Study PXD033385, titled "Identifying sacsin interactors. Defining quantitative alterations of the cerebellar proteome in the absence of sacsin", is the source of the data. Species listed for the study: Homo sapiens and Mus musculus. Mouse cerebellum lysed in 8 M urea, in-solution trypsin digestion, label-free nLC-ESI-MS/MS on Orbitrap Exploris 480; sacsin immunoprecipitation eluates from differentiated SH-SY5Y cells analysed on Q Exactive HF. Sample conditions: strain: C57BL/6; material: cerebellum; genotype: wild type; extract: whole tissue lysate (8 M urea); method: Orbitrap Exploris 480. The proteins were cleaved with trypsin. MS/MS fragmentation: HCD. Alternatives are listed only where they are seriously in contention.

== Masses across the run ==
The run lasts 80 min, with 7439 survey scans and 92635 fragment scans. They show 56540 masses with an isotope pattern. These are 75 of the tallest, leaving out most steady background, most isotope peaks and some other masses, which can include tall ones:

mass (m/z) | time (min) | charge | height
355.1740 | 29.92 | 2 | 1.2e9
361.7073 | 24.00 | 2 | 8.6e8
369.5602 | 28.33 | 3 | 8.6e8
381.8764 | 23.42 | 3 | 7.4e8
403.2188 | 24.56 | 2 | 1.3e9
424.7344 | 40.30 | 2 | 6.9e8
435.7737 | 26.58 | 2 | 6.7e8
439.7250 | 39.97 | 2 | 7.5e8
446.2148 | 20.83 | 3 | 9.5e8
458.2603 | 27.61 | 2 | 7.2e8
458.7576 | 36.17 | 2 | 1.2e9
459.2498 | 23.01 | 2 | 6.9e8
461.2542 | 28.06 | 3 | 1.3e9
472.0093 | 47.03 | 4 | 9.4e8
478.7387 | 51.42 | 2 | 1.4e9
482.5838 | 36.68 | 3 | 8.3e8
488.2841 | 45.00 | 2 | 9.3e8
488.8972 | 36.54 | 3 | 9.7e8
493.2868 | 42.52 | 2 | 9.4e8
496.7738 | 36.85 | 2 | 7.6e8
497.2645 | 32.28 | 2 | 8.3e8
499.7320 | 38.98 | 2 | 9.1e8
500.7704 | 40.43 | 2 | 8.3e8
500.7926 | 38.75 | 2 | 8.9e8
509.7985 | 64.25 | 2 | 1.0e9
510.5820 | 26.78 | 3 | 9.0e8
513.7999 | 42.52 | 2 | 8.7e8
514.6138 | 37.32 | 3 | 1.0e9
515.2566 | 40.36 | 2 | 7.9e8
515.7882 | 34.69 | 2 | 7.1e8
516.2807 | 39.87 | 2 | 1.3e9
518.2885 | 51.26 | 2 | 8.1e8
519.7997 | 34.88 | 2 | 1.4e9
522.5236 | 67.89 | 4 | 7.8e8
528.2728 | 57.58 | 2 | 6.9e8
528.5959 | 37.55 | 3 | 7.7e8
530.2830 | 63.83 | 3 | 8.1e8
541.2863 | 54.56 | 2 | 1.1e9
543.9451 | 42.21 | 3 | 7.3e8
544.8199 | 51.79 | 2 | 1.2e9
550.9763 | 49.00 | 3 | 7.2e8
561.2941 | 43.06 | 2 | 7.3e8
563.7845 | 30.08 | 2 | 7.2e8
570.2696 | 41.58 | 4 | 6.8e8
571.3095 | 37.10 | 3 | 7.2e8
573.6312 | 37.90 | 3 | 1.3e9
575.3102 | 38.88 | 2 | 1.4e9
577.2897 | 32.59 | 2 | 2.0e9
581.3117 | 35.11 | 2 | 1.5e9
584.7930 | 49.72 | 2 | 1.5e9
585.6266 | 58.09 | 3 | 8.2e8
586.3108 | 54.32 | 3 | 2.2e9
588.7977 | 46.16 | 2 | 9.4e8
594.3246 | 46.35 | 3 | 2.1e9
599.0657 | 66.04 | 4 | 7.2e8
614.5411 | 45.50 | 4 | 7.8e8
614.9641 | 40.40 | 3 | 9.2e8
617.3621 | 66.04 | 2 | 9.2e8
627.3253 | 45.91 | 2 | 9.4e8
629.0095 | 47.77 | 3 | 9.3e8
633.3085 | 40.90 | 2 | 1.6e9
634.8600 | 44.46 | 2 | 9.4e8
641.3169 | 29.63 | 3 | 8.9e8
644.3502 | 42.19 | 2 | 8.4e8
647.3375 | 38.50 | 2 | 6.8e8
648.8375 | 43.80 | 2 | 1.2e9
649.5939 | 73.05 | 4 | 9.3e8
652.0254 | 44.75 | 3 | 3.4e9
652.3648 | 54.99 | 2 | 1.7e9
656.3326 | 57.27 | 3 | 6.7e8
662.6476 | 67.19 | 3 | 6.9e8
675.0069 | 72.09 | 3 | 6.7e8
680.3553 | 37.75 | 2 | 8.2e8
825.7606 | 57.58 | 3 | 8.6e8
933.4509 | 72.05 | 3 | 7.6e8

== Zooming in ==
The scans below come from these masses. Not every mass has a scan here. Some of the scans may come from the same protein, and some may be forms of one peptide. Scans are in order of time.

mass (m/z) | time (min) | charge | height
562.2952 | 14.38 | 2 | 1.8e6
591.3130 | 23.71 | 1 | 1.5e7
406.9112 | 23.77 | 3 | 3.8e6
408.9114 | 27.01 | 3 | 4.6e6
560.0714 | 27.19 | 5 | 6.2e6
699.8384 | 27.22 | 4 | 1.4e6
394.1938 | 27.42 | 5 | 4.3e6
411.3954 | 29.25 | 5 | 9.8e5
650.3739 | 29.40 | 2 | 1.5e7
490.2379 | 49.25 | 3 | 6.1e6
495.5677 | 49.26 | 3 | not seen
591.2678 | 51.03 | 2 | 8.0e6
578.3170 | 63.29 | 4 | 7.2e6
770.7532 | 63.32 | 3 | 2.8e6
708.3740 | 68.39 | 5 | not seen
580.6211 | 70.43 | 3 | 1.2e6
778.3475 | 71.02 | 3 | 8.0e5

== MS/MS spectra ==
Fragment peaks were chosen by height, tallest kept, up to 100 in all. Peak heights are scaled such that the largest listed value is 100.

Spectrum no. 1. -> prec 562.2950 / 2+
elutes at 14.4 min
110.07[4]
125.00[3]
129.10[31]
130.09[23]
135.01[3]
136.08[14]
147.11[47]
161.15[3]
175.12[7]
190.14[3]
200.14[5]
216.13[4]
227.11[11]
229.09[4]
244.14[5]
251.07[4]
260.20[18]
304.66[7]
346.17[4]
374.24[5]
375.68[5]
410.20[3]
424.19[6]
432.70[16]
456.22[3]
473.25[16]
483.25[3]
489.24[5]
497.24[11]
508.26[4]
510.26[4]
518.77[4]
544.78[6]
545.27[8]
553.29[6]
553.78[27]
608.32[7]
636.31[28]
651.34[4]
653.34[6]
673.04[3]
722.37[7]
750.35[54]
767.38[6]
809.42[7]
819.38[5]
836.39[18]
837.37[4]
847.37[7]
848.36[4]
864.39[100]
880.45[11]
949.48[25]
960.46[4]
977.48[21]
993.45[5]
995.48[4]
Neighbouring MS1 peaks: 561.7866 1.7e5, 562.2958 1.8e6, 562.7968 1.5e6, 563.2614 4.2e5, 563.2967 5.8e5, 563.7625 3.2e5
Annotated peaks: 147.11: y1; 260.20: y2; 374.24: y3; 651.34: y5; 809.42: y7; 880.45: y8; 518.77: y9^2+; 244.14: b2; 473.25: b5; 636.31: b6; 750.35: b7; 375.68: b7^2+; 864.39: b8; 432.70: b8^2+; 977.48: b9; 489.24: b9^2+; 129.10: y1-H2O; 130.09: y1-NH3; 510.26: y9-NH3^2+; 227.11: b2-NH3; 456.22: b5-NH3; 847.37: b8-NH3; 424.19: b8-NH3^2+; 960.46: b9-NH3; 608.32: a6; 836.39: a8; 949.48: a9; 553.29: p-H2O^2+; 553.78: p-NH3^2+; 229.09: int. NN; 136.08: immonium Y
Interpretation: SRASAYNNLK (prob. 0.99)
Source protein: V-type proton ATPase subunit C 1 (Atp6v1c1, Q9Z1G3)

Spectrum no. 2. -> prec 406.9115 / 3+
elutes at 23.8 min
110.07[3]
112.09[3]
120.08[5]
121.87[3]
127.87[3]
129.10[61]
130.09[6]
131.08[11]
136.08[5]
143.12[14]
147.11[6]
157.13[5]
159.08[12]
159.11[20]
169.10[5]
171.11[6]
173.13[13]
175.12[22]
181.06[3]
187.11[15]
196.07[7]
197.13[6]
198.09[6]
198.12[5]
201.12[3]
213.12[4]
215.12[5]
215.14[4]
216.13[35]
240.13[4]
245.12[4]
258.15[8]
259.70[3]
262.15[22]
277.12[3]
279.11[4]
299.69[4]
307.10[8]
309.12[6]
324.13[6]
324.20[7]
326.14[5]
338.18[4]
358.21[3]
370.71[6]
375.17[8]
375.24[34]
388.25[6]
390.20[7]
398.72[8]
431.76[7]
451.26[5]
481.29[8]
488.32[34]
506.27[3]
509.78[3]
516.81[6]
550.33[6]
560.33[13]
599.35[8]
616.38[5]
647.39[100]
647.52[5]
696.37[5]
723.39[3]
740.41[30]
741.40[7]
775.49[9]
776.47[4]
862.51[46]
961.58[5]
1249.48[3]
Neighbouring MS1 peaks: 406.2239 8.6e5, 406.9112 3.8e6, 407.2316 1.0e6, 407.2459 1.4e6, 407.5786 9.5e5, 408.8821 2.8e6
Annotated peaks: 175.12: y1; 338.18: y2; 451.26: y3; 550.33: y4; 647.39: y5; 324.20: y5^2+; 775.49: y6; 388.25: y6^2+; 862.51: y7; 431.76: y7^2+; 961.58: y8; 481.29: y8^2+; 516.81: y9^2+; 560.33: y10^2+; 187.11: b2; 258.15: b3; 169.10: b2-H2O; 240.13: b3-H2O; 159.11: a2; 112.09: immonium R-NH3; 136.08: immonium Y
Interpretation: VSAVSKPVLYR (prob. 0.99)
Source protein: Rho GTPase-activating protein 35 (Arhgap35, Q91YM2)

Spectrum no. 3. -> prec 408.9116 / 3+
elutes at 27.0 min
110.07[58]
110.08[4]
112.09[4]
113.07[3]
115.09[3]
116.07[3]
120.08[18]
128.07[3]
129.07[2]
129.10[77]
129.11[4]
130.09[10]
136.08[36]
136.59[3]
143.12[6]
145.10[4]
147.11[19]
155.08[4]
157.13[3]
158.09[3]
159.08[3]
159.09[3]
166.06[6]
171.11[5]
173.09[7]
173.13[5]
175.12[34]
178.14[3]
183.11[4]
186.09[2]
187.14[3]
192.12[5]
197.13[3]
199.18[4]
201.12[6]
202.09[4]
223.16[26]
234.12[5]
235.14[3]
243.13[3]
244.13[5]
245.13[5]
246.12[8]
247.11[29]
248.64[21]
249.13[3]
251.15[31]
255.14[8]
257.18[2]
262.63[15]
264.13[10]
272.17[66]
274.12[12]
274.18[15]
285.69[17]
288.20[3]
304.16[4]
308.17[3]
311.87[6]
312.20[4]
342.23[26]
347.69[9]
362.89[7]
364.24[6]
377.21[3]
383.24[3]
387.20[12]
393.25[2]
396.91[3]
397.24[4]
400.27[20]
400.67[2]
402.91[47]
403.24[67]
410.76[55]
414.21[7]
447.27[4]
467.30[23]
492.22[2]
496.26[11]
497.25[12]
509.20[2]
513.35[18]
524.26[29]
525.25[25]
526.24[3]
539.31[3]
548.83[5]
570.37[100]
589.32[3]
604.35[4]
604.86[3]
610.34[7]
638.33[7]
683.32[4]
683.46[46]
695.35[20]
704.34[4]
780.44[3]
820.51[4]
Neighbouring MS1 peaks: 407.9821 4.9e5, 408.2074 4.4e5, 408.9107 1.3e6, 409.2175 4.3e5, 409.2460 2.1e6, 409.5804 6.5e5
Annotated peaks: 175.12: y1; 272.17: y2; 136.59: y2^2+; 400.27: y3; 513.35: y4; 257.18: y4^2+; 570.37: y5; 285.69: y5^2+; 683.46: y6; 342.23: y6^2+; 820.51: y7; 410.76: y7^2+; 274.18: y7^3+; 467.30: y8^2+; 548.83: y9^2+; 158.09: y1-NH3; 255.14: y2-NH3; 383.24: y3-NH3; 192.12: y3-NH3^2+; 274.12: b2-H2O; 387.20: b3-H2O; 524.26: b4-H2O; 525.25: b4-NH3; 262.63: b4-H2O^2+; 638.33: b5-NH3; 695.35: b6-NH3; 347.69: b6-H2O^2+; 264.13: a2; 402.91: p-H2O^3+; 403.24: p-NH3^3+; 143.12: int. IG-CO; 171.11: int. IG; 223.16: int. LH-CO; 251.15: int. LH; 308.17: int. HIG; 364.24: int. LHI; 414.21: int. YLH; 110.07: immonium H; 112.09: immonium R-NH3; 129.11: immonium R; 136.08: immonium Y
Interpretation: QYLHIGLKPR (prob. 0.99)
Source protein: Neuroligin-2 (Nlgn2, Q69ZK9)

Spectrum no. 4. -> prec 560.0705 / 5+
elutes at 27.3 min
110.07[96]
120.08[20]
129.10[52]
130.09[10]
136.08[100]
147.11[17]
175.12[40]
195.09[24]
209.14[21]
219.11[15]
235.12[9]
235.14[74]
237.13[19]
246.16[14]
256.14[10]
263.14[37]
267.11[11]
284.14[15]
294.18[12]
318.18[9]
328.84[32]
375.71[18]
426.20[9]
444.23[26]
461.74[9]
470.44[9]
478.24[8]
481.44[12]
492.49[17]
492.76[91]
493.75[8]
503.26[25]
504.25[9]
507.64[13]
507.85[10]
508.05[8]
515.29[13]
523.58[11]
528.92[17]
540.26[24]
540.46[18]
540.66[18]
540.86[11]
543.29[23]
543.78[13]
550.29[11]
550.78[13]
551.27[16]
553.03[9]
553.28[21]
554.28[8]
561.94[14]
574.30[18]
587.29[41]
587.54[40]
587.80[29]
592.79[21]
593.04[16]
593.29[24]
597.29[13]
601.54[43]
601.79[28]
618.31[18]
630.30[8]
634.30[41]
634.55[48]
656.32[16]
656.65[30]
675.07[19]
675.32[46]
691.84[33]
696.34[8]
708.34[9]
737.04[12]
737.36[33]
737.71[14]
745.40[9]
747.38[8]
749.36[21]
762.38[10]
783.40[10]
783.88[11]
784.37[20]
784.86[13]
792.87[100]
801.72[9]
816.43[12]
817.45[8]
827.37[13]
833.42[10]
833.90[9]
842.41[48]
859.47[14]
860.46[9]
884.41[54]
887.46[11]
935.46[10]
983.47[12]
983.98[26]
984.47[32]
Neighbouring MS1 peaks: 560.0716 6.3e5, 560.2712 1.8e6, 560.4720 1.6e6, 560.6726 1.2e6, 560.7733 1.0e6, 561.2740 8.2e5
Annotated peaks: 175.12: y1; 130.09: y3^3+; 375.71: y6^2+; 887.46: y7; 444.23: y7^2+; 492.76: y8^2+; 328.84: y8^3+; 618.31: y10^2+; 691.84: y11^2+; 749.36: y12^2+; 792.87: y13^2+; 528.92: y13^3+; 842.41: y14^2+; 561.94: y14^3+; 935.46: y15^2+; 983.98: y16^2+; 656.32: y16^3+; 737.04: y19^3+; 801.72: y21^3+; 481.44: y21^5+; 263.14: b2; 783.88: y13-H2O^2+; 784.37: y13-NH3^2+; 833.42: y14-H2O^2+; 833.90: y14-NH3^2+; 235.14: a2; 195.09: int. GH; 256.14: int. PW-CO; 284.14: int. PW; 110.07: immonium H; 120.08: immonium F; 136.08: immonium Y
Interpretation: VYMGHGGKPWVSDFNHPHYQAGRR (prob. 0.99)
Source protein: Cytosolic non-specific dipeptidase (Cndp2, Q9D1A2)

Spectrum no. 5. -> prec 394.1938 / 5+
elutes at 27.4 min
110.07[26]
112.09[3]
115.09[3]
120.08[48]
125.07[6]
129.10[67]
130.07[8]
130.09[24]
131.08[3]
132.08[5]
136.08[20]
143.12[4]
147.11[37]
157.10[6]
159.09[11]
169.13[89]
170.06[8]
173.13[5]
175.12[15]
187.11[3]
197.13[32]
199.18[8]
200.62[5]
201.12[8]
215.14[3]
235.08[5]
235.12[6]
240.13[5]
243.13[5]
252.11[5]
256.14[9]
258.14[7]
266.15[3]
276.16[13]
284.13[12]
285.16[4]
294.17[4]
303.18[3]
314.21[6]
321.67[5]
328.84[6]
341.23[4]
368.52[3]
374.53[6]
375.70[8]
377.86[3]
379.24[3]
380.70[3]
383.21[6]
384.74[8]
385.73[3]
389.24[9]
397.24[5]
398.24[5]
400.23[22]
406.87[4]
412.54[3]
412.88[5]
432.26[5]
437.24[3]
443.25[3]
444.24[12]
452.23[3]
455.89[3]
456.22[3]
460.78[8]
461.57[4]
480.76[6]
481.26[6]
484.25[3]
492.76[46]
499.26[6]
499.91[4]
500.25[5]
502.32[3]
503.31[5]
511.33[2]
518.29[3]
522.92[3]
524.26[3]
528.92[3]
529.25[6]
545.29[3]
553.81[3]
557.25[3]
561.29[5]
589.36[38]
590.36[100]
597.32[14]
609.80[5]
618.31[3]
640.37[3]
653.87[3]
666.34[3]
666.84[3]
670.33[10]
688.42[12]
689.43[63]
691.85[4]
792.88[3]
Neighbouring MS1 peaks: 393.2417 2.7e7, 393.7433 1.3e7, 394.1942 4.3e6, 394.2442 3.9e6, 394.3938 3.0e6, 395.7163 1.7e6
Against scan 4, the neutral mass is about 829.38 Da lighter. Shared peaks include that scan's y6^2+, y7^2+, y8^2+, y8^3+, y10^2+, y11^2+, y13^2+ and y13^3+.
Annotated peaks: 175.12: y1; 130.09: y3^3+; 294.17: y5^2+; 375.70: y6^2+; 444.24: y7^2+; 492.76: y8^2+; 328.84: y8^3+; 561.29: y9^2+; 374.53: y9^3+; 618.31: y10^2+; 412.54: y10^3+; 691.85: y11^2+; 461.57: y11^3+; 499.91: y12^3+; 792.88: y13^2+; 528.92: y13^3+; 383.21: b3; 484.25: y8-NH3^2+; 609.80: y10-NH3^2+; 452.23: b4-H2O; 256.14: a2; 110.07: immonium H; 112.09: immonium R-NH3; 120.08: immonium F; 136.08: immonium Y; 159.09: immonium W; 412.88: y10^3+ isotope; 500.25: y12^3+ isotope; 529.25: y13^3+ isotope
Interpretation: PWVSDFNHPHYQAGRR (prob. 0.99)
Source protein: Cytosolic non-specific dipeptidase (Cndp2, Q9D1A2)

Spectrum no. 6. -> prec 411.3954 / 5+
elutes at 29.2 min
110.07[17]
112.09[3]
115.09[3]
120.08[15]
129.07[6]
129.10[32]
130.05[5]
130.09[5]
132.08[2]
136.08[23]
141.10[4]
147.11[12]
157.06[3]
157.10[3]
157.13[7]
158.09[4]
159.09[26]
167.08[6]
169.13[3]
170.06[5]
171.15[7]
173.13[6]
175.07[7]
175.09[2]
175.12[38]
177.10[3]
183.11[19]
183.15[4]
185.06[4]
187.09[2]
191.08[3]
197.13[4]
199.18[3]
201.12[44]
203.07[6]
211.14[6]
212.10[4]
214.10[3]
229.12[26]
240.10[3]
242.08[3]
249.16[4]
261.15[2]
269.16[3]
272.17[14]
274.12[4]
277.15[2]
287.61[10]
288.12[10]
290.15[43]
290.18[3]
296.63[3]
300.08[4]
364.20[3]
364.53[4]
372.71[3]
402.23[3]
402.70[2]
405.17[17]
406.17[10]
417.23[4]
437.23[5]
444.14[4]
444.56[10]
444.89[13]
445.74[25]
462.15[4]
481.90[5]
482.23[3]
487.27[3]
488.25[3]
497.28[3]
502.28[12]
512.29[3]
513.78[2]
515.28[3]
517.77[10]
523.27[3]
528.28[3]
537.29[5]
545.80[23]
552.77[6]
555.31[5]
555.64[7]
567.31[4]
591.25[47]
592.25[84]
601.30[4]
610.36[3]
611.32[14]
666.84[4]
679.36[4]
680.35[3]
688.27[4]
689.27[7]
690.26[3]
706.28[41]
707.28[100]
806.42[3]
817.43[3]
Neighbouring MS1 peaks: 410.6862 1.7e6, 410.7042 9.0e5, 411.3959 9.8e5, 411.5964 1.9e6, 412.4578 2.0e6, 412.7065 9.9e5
Annotated peaks: 175.12: y1; 290.15: y2; 417.23: y6^2+; 445.74: y7^2+; 502.28: y8^2+; 545.80: y9^2+; 364.20: y9^3+; 611.32: y10^2+; 203.07: b2; 462.15: b5; 158.09: y1-NH3; 679.36: y5-NH3; 437.23: y7-NH3^2+; 666.84: y11-NH3^2+; 185.06: b2-H2O; 300.08: b3-H2O; 444.14: b5-H2O; 175.07: a2; 110.07: immonium H; 112.09: immonium R-NH3; 364.53: y9^3+ isotope
Interpretation: DSDSGLEQMSIGHHIRDR (prob. 0.99)
Source protein: Myeloid leukemia factor 2 (Mlf2, Q99KX1)

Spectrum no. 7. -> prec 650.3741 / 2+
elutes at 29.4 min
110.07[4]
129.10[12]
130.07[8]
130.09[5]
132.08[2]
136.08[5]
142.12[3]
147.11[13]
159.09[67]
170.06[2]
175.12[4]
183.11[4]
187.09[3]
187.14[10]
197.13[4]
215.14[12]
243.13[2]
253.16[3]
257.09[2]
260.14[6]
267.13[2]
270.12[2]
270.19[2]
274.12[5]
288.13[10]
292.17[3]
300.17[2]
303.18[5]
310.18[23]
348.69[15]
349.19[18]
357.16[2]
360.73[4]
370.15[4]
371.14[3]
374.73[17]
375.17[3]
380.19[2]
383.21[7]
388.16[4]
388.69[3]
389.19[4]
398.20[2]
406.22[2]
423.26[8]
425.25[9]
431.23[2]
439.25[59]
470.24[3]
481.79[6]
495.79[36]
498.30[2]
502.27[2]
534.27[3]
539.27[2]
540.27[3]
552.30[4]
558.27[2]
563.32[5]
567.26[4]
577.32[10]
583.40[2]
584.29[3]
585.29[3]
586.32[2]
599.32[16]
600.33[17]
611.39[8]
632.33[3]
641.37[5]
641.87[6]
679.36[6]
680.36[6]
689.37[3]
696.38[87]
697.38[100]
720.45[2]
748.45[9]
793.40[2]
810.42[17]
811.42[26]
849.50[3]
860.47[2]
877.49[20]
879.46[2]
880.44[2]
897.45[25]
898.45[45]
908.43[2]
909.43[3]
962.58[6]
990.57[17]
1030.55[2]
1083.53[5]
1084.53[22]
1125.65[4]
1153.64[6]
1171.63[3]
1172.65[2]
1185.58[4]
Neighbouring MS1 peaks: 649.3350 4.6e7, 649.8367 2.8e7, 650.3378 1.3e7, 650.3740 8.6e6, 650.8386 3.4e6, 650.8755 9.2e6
Annotated peaks: 147.11: y1; 310.18: y2; 423.26: y3; 552.30: y4; 689.37: y5; 1030.55: y8; 270.19: b2; 498.30: b4; 611.39: b5; 748.45: b6; 374.73: b6^2+; 877.49: b7; 439.25: b7^2+; 990.57: b8; 495.79: b8^2+; 1153.64: b9; 577.32: b9^2+; 129.10: y1-H2O; 130.09: y1-NH3; 292.17: y2-H2O; 253.16: b2-NH3; 860.47: b7-NH3; 583.40: a5; 720.45: a6; 962.58: a8; 641.37: p-H2O^2+; 380.19: int. LHE; 110.07: immonium H; 136.08: immonium Y; 641.87: p-H2O^2+ isotope
Interpretation: LREVLHELYK (prob. 0.99)
Source protein: V-type proton ATPase subunit C 1 (Atp6v1c1, Q9Z1G3)
Probably co-isolated: ITWSNPPAQGAR/2 at m/z 649.34, with 175.12: y1; 215.14: b2; 303.18: y3; 431.23: y4; 502.27: y5; 599.32: y6; 696.38: y7; 810.42: y8; 897.45: y9; 1083.53: y10

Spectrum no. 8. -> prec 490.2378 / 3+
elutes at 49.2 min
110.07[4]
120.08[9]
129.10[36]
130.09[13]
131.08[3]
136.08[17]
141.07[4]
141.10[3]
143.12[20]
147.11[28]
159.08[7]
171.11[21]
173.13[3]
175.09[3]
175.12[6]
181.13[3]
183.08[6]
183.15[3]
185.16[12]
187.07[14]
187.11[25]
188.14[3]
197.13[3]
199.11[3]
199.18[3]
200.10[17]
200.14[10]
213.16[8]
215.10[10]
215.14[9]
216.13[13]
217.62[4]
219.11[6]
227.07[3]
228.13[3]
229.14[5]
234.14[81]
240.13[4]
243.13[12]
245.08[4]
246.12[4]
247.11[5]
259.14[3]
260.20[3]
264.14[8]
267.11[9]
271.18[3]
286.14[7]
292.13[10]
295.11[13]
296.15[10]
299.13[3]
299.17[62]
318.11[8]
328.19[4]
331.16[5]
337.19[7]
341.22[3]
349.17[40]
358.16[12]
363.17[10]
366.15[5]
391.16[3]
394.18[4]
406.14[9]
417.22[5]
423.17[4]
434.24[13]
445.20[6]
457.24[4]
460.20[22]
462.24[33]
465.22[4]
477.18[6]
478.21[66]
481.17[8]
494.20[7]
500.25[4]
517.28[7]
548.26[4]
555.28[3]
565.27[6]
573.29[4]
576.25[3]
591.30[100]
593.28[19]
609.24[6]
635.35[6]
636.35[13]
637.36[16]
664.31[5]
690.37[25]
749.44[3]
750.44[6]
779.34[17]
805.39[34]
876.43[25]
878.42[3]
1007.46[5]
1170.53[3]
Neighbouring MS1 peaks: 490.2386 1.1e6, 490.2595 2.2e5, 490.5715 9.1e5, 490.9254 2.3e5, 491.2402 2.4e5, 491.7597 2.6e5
Annotated peaks: 147.11: y1; 234.14: y2; 349.17: y3; 175.09: y3^2+; 478.21: y4; 591.30: y5; 296.15: y5^2+; 690.37: y6; 805.39: y7; 876.43: y8; 1007.46: y9; 1170.53: y10; 171.11: b2; 299.17: b3; 462.24: b4; 593.28: b5; 664.31: b6; 779.34: b7; 878.42: b8; 129.10: y1-H2O; 130.09: y1-NH3; 216.13: y2-H2O; 331.16: y3-H2O; 460.20: y4-H2O; 573.29: y5-H2O; 576.25: b5-NH3; 143.12: a2; 271.18: a3; 434.24: a4; 159.08: int. AD-CO; 185.16: int. VL-CO; 187.07: int. AD; 187.11: int. DV-CO; 200.10: int. AQ; 213.16: int. VL; 215.10: int. DV; 215.14: int. LE-CO; 227.07: int. ED-H2O; 243.13: int. LE; 245.08: int. ED; 264.14: int. QY-CO; 267.11: int. YM-CO; 286.14: int. ADV; 292.13: int. QY; 295.11: int. YM; 318.11: int. MAD; 328.19: int. DVL; 358.16: int. LED; 363.17: int. AQY; 366.15: int. YMA; 423.17: int. QYM; 136.08: immonium Y
Interpretation: VAQYMADVLEDSK (prob. 0.99)
Source protein: V-type proton ATPase subunit C 1 (Atp6v1c1, Q9Z1G3)

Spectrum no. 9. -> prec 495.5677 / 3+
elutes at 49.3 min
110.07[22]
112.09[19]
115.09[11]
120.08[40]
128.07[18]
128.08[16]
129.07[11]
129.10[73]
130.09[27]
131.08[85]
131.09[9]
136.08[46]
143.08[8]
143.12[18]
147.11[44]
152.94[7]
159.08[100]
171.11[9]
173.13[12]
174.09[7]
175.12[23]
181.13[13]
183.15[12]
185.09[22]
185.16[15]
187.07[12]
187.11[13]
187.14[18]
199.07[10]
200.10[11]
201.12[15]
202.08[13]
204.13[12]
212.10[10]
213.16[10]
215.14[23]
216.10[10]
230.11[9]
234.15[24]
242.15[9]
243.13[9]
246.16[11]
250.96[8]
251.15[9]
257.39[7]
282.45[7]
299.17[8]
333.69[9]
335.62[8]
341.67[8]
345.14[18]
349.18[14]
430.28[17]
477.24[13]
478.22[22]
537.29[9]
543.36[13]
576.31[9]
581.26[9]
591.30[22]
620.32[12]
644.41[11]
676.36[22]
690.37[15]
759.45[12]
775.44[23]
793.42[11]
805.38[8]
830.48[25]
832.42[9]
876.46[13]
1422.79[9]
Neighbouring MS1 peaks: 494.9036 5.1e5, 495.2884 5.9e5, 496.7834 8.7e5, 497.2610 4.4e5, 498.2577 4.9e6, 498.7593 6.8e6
Relative to scan 8, this peptide measures about 15.99 Da heavier. Shared peaks include scan 8's b3, y1, y2, y3, y4, y5, y6 and y7.
Annotated peaks: 147.11: y1; 234.15: y2; 349.18: y3; 478.22: y4; 591.30: y5; 690.37: y6; 805.38: y7; 171.11: b2; 299.17: b3; 129.10: y1-H2O; 130.09: y1-NH3; 143.12: a2; 136.08: immonium Y
Interpretation: VAQYM[+15.9949]ADVLEDSK (prob. 0.99)
Source protein: V-type proton ATPase subunit C 1 (Atp6v1c1, Q9Z1G3)

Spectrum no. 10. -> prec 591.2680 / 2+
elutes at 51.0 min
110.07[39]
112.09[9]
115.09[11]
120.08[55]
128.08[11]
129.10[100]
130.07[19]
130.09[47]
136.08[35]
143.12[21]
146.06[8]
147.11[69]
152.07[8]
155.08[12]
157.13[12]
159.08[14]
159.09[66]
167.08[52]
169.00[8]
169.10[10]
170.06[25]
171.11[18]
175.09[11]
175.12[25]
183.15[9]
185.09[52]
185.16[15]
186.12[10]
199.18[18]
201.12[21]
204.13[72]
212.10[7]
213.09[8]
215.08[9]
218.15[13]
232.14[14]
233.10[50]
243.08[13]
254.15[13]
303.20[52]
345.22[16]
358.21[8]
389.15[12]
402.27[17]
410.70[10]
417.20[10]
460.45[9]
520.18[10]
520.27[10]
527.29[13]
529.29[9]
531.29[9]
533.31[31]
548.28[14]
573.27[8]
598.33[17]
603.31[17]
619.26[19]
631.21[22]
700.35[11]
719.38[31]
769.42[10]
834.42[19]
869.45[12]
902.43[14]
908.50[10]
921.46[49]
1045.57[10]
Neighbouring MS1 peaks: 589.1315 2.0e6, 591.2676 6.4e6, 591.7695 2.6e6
Annotated peaks: 147.11: y1; 204.13: y2; 303.20: y3; 402.27: y4; 533.31: y5; 719.38: y6; 834.42: y7; 921.46: y8; 129.10: y1-H2O; 130.09: y1-NH3; 186.12: y2-H2O; 243.08: b2-H2O; 631.21: b5-H2O; 233.10: a2; 389.15: int. SDW; 417.20: int. WMV; 159.09: immonium W
Interpretation: EMSDWMVVGK (prob. 0.99)
Source protein: Cap-specific mRNA (nucleoside-2'-O-)-methyltransferase 1 (Cmtr1, Q9DBC3)

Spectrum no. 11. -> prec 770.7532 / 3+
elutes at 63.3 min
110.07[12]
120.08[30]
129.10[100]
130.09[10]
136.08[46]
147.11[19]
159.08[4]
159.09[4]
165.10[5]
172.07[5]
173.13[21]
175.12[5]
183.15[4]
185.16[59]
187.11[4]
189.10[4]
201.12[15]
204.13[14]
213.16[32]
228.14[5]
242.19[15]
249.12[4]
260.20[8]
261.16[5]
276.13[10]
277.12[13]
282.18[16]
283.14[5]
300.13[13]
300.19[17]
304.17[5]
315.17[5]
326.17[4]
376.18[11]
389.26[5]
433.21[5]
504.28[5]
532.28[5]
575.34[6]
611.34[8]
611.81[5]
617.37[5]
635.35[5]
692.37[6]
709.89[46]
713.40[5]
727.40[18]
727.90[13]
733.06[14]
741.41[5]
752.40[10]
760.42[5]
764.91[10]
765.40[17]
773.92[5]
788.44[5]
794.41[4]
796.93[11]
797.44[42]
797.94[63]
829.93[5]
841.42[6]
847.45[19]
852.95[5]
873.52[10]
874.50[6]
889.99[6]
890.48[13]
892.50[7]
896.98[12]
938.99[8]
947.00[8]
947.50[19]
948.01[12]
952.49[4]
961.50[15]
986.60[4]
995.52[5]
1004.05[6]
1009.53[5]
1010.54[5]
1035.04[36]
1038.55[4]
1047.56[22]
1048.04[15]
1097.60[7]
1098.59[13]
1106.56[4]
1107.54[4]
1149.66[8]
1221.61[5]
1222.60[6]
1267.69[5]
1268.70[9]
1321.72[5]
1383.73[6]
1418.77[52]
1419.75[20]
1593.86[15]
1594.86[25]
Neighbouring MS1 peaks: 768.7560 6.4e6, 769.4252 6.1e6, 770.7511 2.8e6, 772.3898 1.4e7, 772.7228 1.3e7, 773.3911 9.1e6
Annotated peaks: 147.11: y1; 204.13: y2; 760.42: y7; 873.52: y8; 986.60: y9; 1149.66: y10; 575.34: y10^2+; 1321.72: y12; 1418.77: y13; 709.89: y13^2+; 773.92: y14^2+; 847.45: y15^2+; 896.98: y16^2+; 961.50: y17^2+; 1035.04: y18^2+; 733.06: y19^3+; 242.19: b2; 389.26: b3; 617.37: b5; 892.50: b7; 947.00: b16^2+; 129.10: y1-H2O; 130.09: y1-NH3; 187.11: y2-NH3; 300.19: y3-NH3; 201.12: y4-NH3^2+; 764.91: y14-H2O^2+; 765.40: y14-NH3^2+; 952.49: y17-H2O^2+; 1419.75: b12-H2O; 283.14: int. QPG; 376.18: int. FEV; 504.28: int. KFEV; 120.08: immonium F; 136.08: immonium Y
Interpretation: LKFEVFQPGDYIIREGTIGK (prob. 0.99)
Source protein: Potassium/sodium hyperpolarization-activated cyclic nucleotide-gated channel 2 (Hcn2, O88703)

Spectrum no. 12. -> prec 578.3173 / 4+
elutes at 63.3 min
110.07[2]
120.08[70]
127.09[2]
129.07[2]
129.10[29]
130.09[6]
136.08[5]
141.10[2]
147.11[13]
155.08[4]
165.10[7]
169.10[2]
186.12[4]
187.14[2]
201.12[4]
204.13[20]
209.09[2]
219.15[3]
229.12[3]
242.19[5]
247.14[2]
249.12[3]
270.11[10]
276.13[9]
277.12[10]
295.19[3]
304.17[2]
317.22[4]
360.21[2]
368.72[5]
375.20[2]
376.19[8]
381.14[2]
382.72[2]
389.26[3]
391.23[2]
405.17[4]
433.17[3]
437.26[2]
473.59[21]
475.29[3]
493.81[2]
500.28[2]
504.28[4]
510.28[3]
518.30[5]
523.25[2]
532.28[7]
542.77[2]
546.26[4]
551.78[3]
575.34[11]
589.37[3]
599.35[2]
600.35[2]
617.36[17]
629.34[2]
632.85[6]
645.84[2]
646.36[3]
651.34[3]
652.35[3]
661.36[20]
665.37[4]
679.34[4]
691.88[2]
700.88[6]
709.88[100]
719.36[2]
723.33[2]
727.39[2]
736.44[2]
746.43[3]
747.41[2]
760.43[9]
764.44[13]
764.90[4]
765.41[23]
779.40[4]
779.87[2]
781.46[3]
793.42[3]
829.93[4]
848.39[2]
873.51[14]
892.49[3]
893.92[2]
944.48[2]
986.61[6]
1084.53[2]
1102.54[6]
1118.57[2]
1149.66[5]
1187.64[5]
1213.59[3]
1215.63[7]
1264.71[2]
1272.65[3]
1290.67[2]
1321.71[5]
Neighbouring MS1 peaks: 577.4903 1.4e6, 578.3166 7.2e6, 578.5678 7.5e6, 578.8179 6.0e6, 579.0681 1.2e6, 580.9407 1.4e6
The same neutral mass as scan 11, in a different charge state and at about the same time. Shared peaks include that scan's y2, y7, y8, y9, y10, y10^2+, y12 and y13^2+.
Annotated peaks: 147.11: y1; 204.13: y2; 317.22: y3; 475.29: y5; 760.43: y7; 873.51: y8; 437.26: y8^2+; 986.61: y9; 493.81: y9^2+; 1149.66: y10; 575.34: y10^2+; 632.85: y11^2+; 1321.71: y12; 661.36: y12^2+; 709.88: y13^2+; 473.59: y13^3+; 242.19: b2; 389.26: b3; 518.30: b4; 617.36: b5; 764.44: b6; 382.72: b6^2+; 892.49: b7; 129.10: y1-H2O; 130.09: y1-NH3; 201.12: y4-NH3^2+; 700.88: y13-H2O^2+; 764.90: y14-H2O^2+; 765.41: y14-NH3^2+; 186.12: b3-H2O^2+; 500.28: b4-H2O; 599.35: b5-H2O; 746.43: b6-H2O; 747.41: b6-NH3; 589.37: a5; 736.44: a6; 127.09: int. PG-CO; 155.08: int. PG; 219.15: int. VF-CO; 229.12: int. EV; 247.14: int. VF; 249.12: int. FE-CO; 270.11: int. PGD; 276.13: int. FQ; 277.12: int. FE; 375.20: int. VFQ; 376.19: int. FEV; 433.17: int. PGDY; 523.25: int. FEVF; 546.26: int. PGDYI; 120.08: immonium F; 136.08: immonium Y
Interpretation: LKFEVFQPGDYIIREGTIGK (prob. 0.99)
Source protein: Potassium/sodium hyperpolarization-activated cyclic nucleotide-gated channel 2 (Hcn2, O88703)

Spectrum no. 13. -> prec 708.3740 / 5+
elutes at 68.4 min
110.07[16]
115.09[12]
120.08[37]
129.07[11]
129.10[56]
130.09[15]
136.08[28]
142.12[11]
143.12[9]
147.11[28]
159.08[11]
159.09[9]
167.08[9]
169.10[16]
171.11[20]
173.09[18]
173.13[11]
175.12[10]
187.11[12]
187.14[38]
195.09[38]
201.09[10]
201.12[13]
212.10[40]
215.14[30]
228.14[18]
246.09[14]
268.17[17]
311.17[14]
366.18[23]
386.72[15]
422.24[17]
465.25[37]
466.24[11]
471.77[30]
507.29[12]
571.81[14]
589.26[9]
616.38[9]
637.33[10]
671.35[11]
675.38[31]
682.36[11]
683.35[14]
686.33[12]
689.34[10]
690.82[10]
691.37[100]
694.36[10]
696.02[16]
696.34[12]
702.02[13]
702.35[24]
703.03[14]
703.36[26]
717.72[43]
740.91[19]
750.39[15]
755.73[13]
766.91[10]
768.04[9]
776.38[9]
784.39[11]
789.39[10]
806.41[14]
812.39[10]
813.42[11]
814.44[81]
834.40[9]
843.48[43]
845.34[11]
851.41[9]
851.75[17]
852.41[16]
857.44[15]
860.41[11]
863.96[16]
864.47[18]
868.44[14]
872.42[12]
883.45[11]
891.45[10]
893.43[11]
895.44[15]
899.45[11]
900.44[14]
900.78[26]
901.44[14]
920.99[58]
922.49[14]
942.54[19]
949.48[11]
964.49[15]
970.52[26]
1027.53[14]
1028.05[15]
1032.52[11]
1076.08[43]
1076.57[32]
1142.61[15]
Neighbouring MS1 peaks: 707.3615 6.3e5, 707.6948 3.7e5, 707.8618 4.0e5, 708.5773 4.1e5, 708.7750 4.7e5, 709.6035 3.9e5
Annotated peaks: 147.11: y1; 691.37: y13^2+; 740.91: y14^2+; 814.44: y15^2+; 863.96: y16^2+; 920.99: y17^2+; 970.52: y18^2+; 1076.08: y20^2+; 717.72: y20^3+; 755.73: y21^3+; 366.18: b3; 465.25: b4; 675.38: b6; 386.72: b7^2+; 843.48: b8; 422.24: b8^2+; 942.54: b9; 471.77: b9^2+; 507.29: b10^2+; 1142.61: b11; 571.81: b11^2+; 637.33: b12^2+; 694.36: b13^2+; 129.10: y1-H2O; 130.09: y1-NH3; 682.36: y13-H2O^2+; 201.12: a2; 143.12: int. AV-CO; 169.10: int. PA; 171.11: int. AV; 173.09: int. AE-CO; 201.09: int. AE; 212.10: int. NP; 246.09: int. MN; 268.17: int. PAV; 311.17: int. PNV; 466.24: int. PPRD; 671.35: int. PNVNVF; 110.07: immonium H; 120.08: immonium F
Interpretation: DLHVPIPAVAEMNPNVNVFVPPRDGFSGPAPRK (prob. 0.99)
Source protein: Immunoglobulin heavy constant mu (Ighm, P01872)

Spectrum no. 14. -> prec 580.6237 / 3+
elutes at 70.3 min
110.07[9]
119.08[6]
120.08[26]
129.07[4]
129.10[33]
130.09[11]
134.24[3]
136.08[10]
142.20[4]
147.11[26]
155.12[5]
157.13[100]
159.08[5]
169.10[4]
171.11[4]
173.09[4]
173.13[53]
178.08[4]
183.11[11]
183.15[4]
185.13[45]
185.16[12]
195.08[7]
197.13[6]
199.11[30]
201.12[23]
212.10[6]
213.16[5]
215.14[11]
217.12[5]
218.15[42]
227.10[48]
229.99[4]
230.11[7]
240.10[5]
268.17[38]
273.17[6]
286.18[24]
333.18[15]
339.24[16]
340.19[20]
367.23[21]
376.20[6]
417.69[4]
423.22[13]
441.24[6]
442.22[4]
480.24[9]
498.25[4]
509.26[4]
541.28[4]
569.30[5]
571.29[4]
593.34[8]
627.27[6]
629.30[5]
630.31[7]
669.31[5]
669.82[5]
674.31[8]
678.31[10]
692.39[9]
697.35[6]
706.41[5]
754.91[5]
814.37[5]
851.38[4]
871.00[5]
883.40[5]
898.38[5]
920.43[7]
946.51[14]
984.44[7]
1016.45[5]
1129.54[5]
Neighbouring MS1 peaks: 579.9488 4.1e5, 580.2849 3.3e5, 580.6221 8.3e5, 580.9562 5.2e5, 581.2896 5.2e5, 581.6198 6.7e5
Annotated peaks: 147.11: y1; 218.15: y2; 333.18: y3; 480.24: y4; 1016.45: y8; 1129.54: y9; 678.31: y11^2+; 185.13: b2; 286.18: b3; 129.10: y1-H2O; 130.09: y1-NH3; 201.12: y2-NH3; 669.31: y11-H2O^2+; 268.17: b3-H2O; 367.23: b4-H2O; 593.34: b6-H2O; 706.41: b7-H2O; 157.13: a2; 197.13: int. VP; 199.11: int. PE-CO; 215.14: int. LT; 227.10: int. PE; 340.19: int. PEL; 120.08: immonium F; 669.82: y11-H2O^2+ isotope
Interpretation: ALTVPELT[+79.9663]QQVFDAK (prob. 0.80)
Source protein: Tubulin beta-5 chain (Tubb5, P99024), if the peptide is right

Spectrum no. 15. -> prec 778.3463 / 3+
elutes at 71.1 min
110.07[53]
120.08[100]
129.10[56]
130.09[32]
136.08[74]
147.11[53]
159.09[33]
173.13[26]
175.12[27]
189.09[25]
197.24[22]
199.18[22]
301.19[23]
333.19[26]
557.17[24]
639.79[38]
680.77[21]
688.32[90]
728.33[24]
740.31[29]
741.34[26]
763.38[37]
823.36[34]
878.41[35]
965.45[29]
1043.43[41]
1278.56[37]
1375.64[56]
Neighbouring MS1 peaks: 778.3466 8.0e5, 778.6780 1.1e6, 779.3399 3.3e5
Annotated peaks: 147.11: y1; 333.19: y2; 763.38: y6; 878.41: y7; 965.45: y8; 1278.56: y11; 639.79: y11^2+; 1375.64: y12; 688.32: y12^2+; 740.31: b6; 129.10: y1-H2O; 130.09: y1-NH3; 189.09: int. TS; 120.08: immonium F; 159.09: immonium W
Interpretation: FMVQSM[+15.9949]FAPPDTSDMEAVWK (prob. 0.50) / FM[+15.9949]VQSMFAPPDTSDMEAVWK (prob. 0.40)
Source protein: Vesicle-associated membrane protein-associated protein B (Vapb, Q9QY76)

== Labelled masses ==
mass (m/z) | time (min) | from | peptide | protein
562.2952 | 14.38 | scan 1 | SRASAYNNLK | Atp6v1c1
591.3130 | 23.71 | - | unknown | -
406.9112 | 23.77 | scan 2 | VSAVSKPVLYR | Arhgap35
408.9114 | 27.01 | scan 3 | QYLHIGLKPR | Nlgn2
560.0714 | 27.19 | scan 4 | VYMGHGGKPWVSDFNHPHYQAGRR | Cndp2
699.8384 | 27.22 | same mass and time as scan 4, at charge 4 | VYMGHGGKPWVSDFNHPHYQAGRR | Cndp2
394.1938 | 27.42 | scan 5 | PWVSDFNHPHYQAGRR | Cndp2
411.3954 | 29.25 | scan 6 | DSDSGLEQMSIGHHIRDR | Mlf2
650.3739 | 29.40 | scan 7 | LREVLHELYK | Atp6v1c1
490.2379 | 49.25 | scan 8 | VAQYMADVLEDSK | Atp6v1c1
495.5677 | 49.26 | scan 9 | VAQYM[+15.9949]ADVLEDSK | Atp6v1c1
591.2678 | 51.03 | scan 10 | EMSDWMVVGK | Cmtr1
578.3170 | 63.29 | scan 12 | LKFEVFQPGDYIIREGTIGK | Hcn2
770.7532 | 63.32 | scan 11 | LKFEVFQPGDYIIREGTIGK | Hcn2
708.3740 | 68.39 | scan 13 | DLHVPIPAVAEMNPNVNVFVPPRDGFSGPAPRK | Ighm
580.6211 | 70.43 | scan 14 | ALTVPELT[+79.9663]QQVFDAK (uncertain) | Tubb5, if the peptide is right
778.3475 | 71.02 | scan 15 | FMVQSM[+15.9949]FAPPDTSDMEAVWK (site uncertain) | Vapb

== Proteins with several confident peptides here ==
- Scans 1, 7, 8 and 9: 3 peptides of V-type proton ATPase subunit C 1 (Atp6v1c1, Q9Z1G3). These scans cover residues 72-84, 138-147 and 331-340 of its 382 residues.
- Scans 4 and 5: 2 peptides of Cytosolic non-specific dipeptidase (Cndp2, Q9D1A2). These scans cover residues 376-399 of its 475 residues.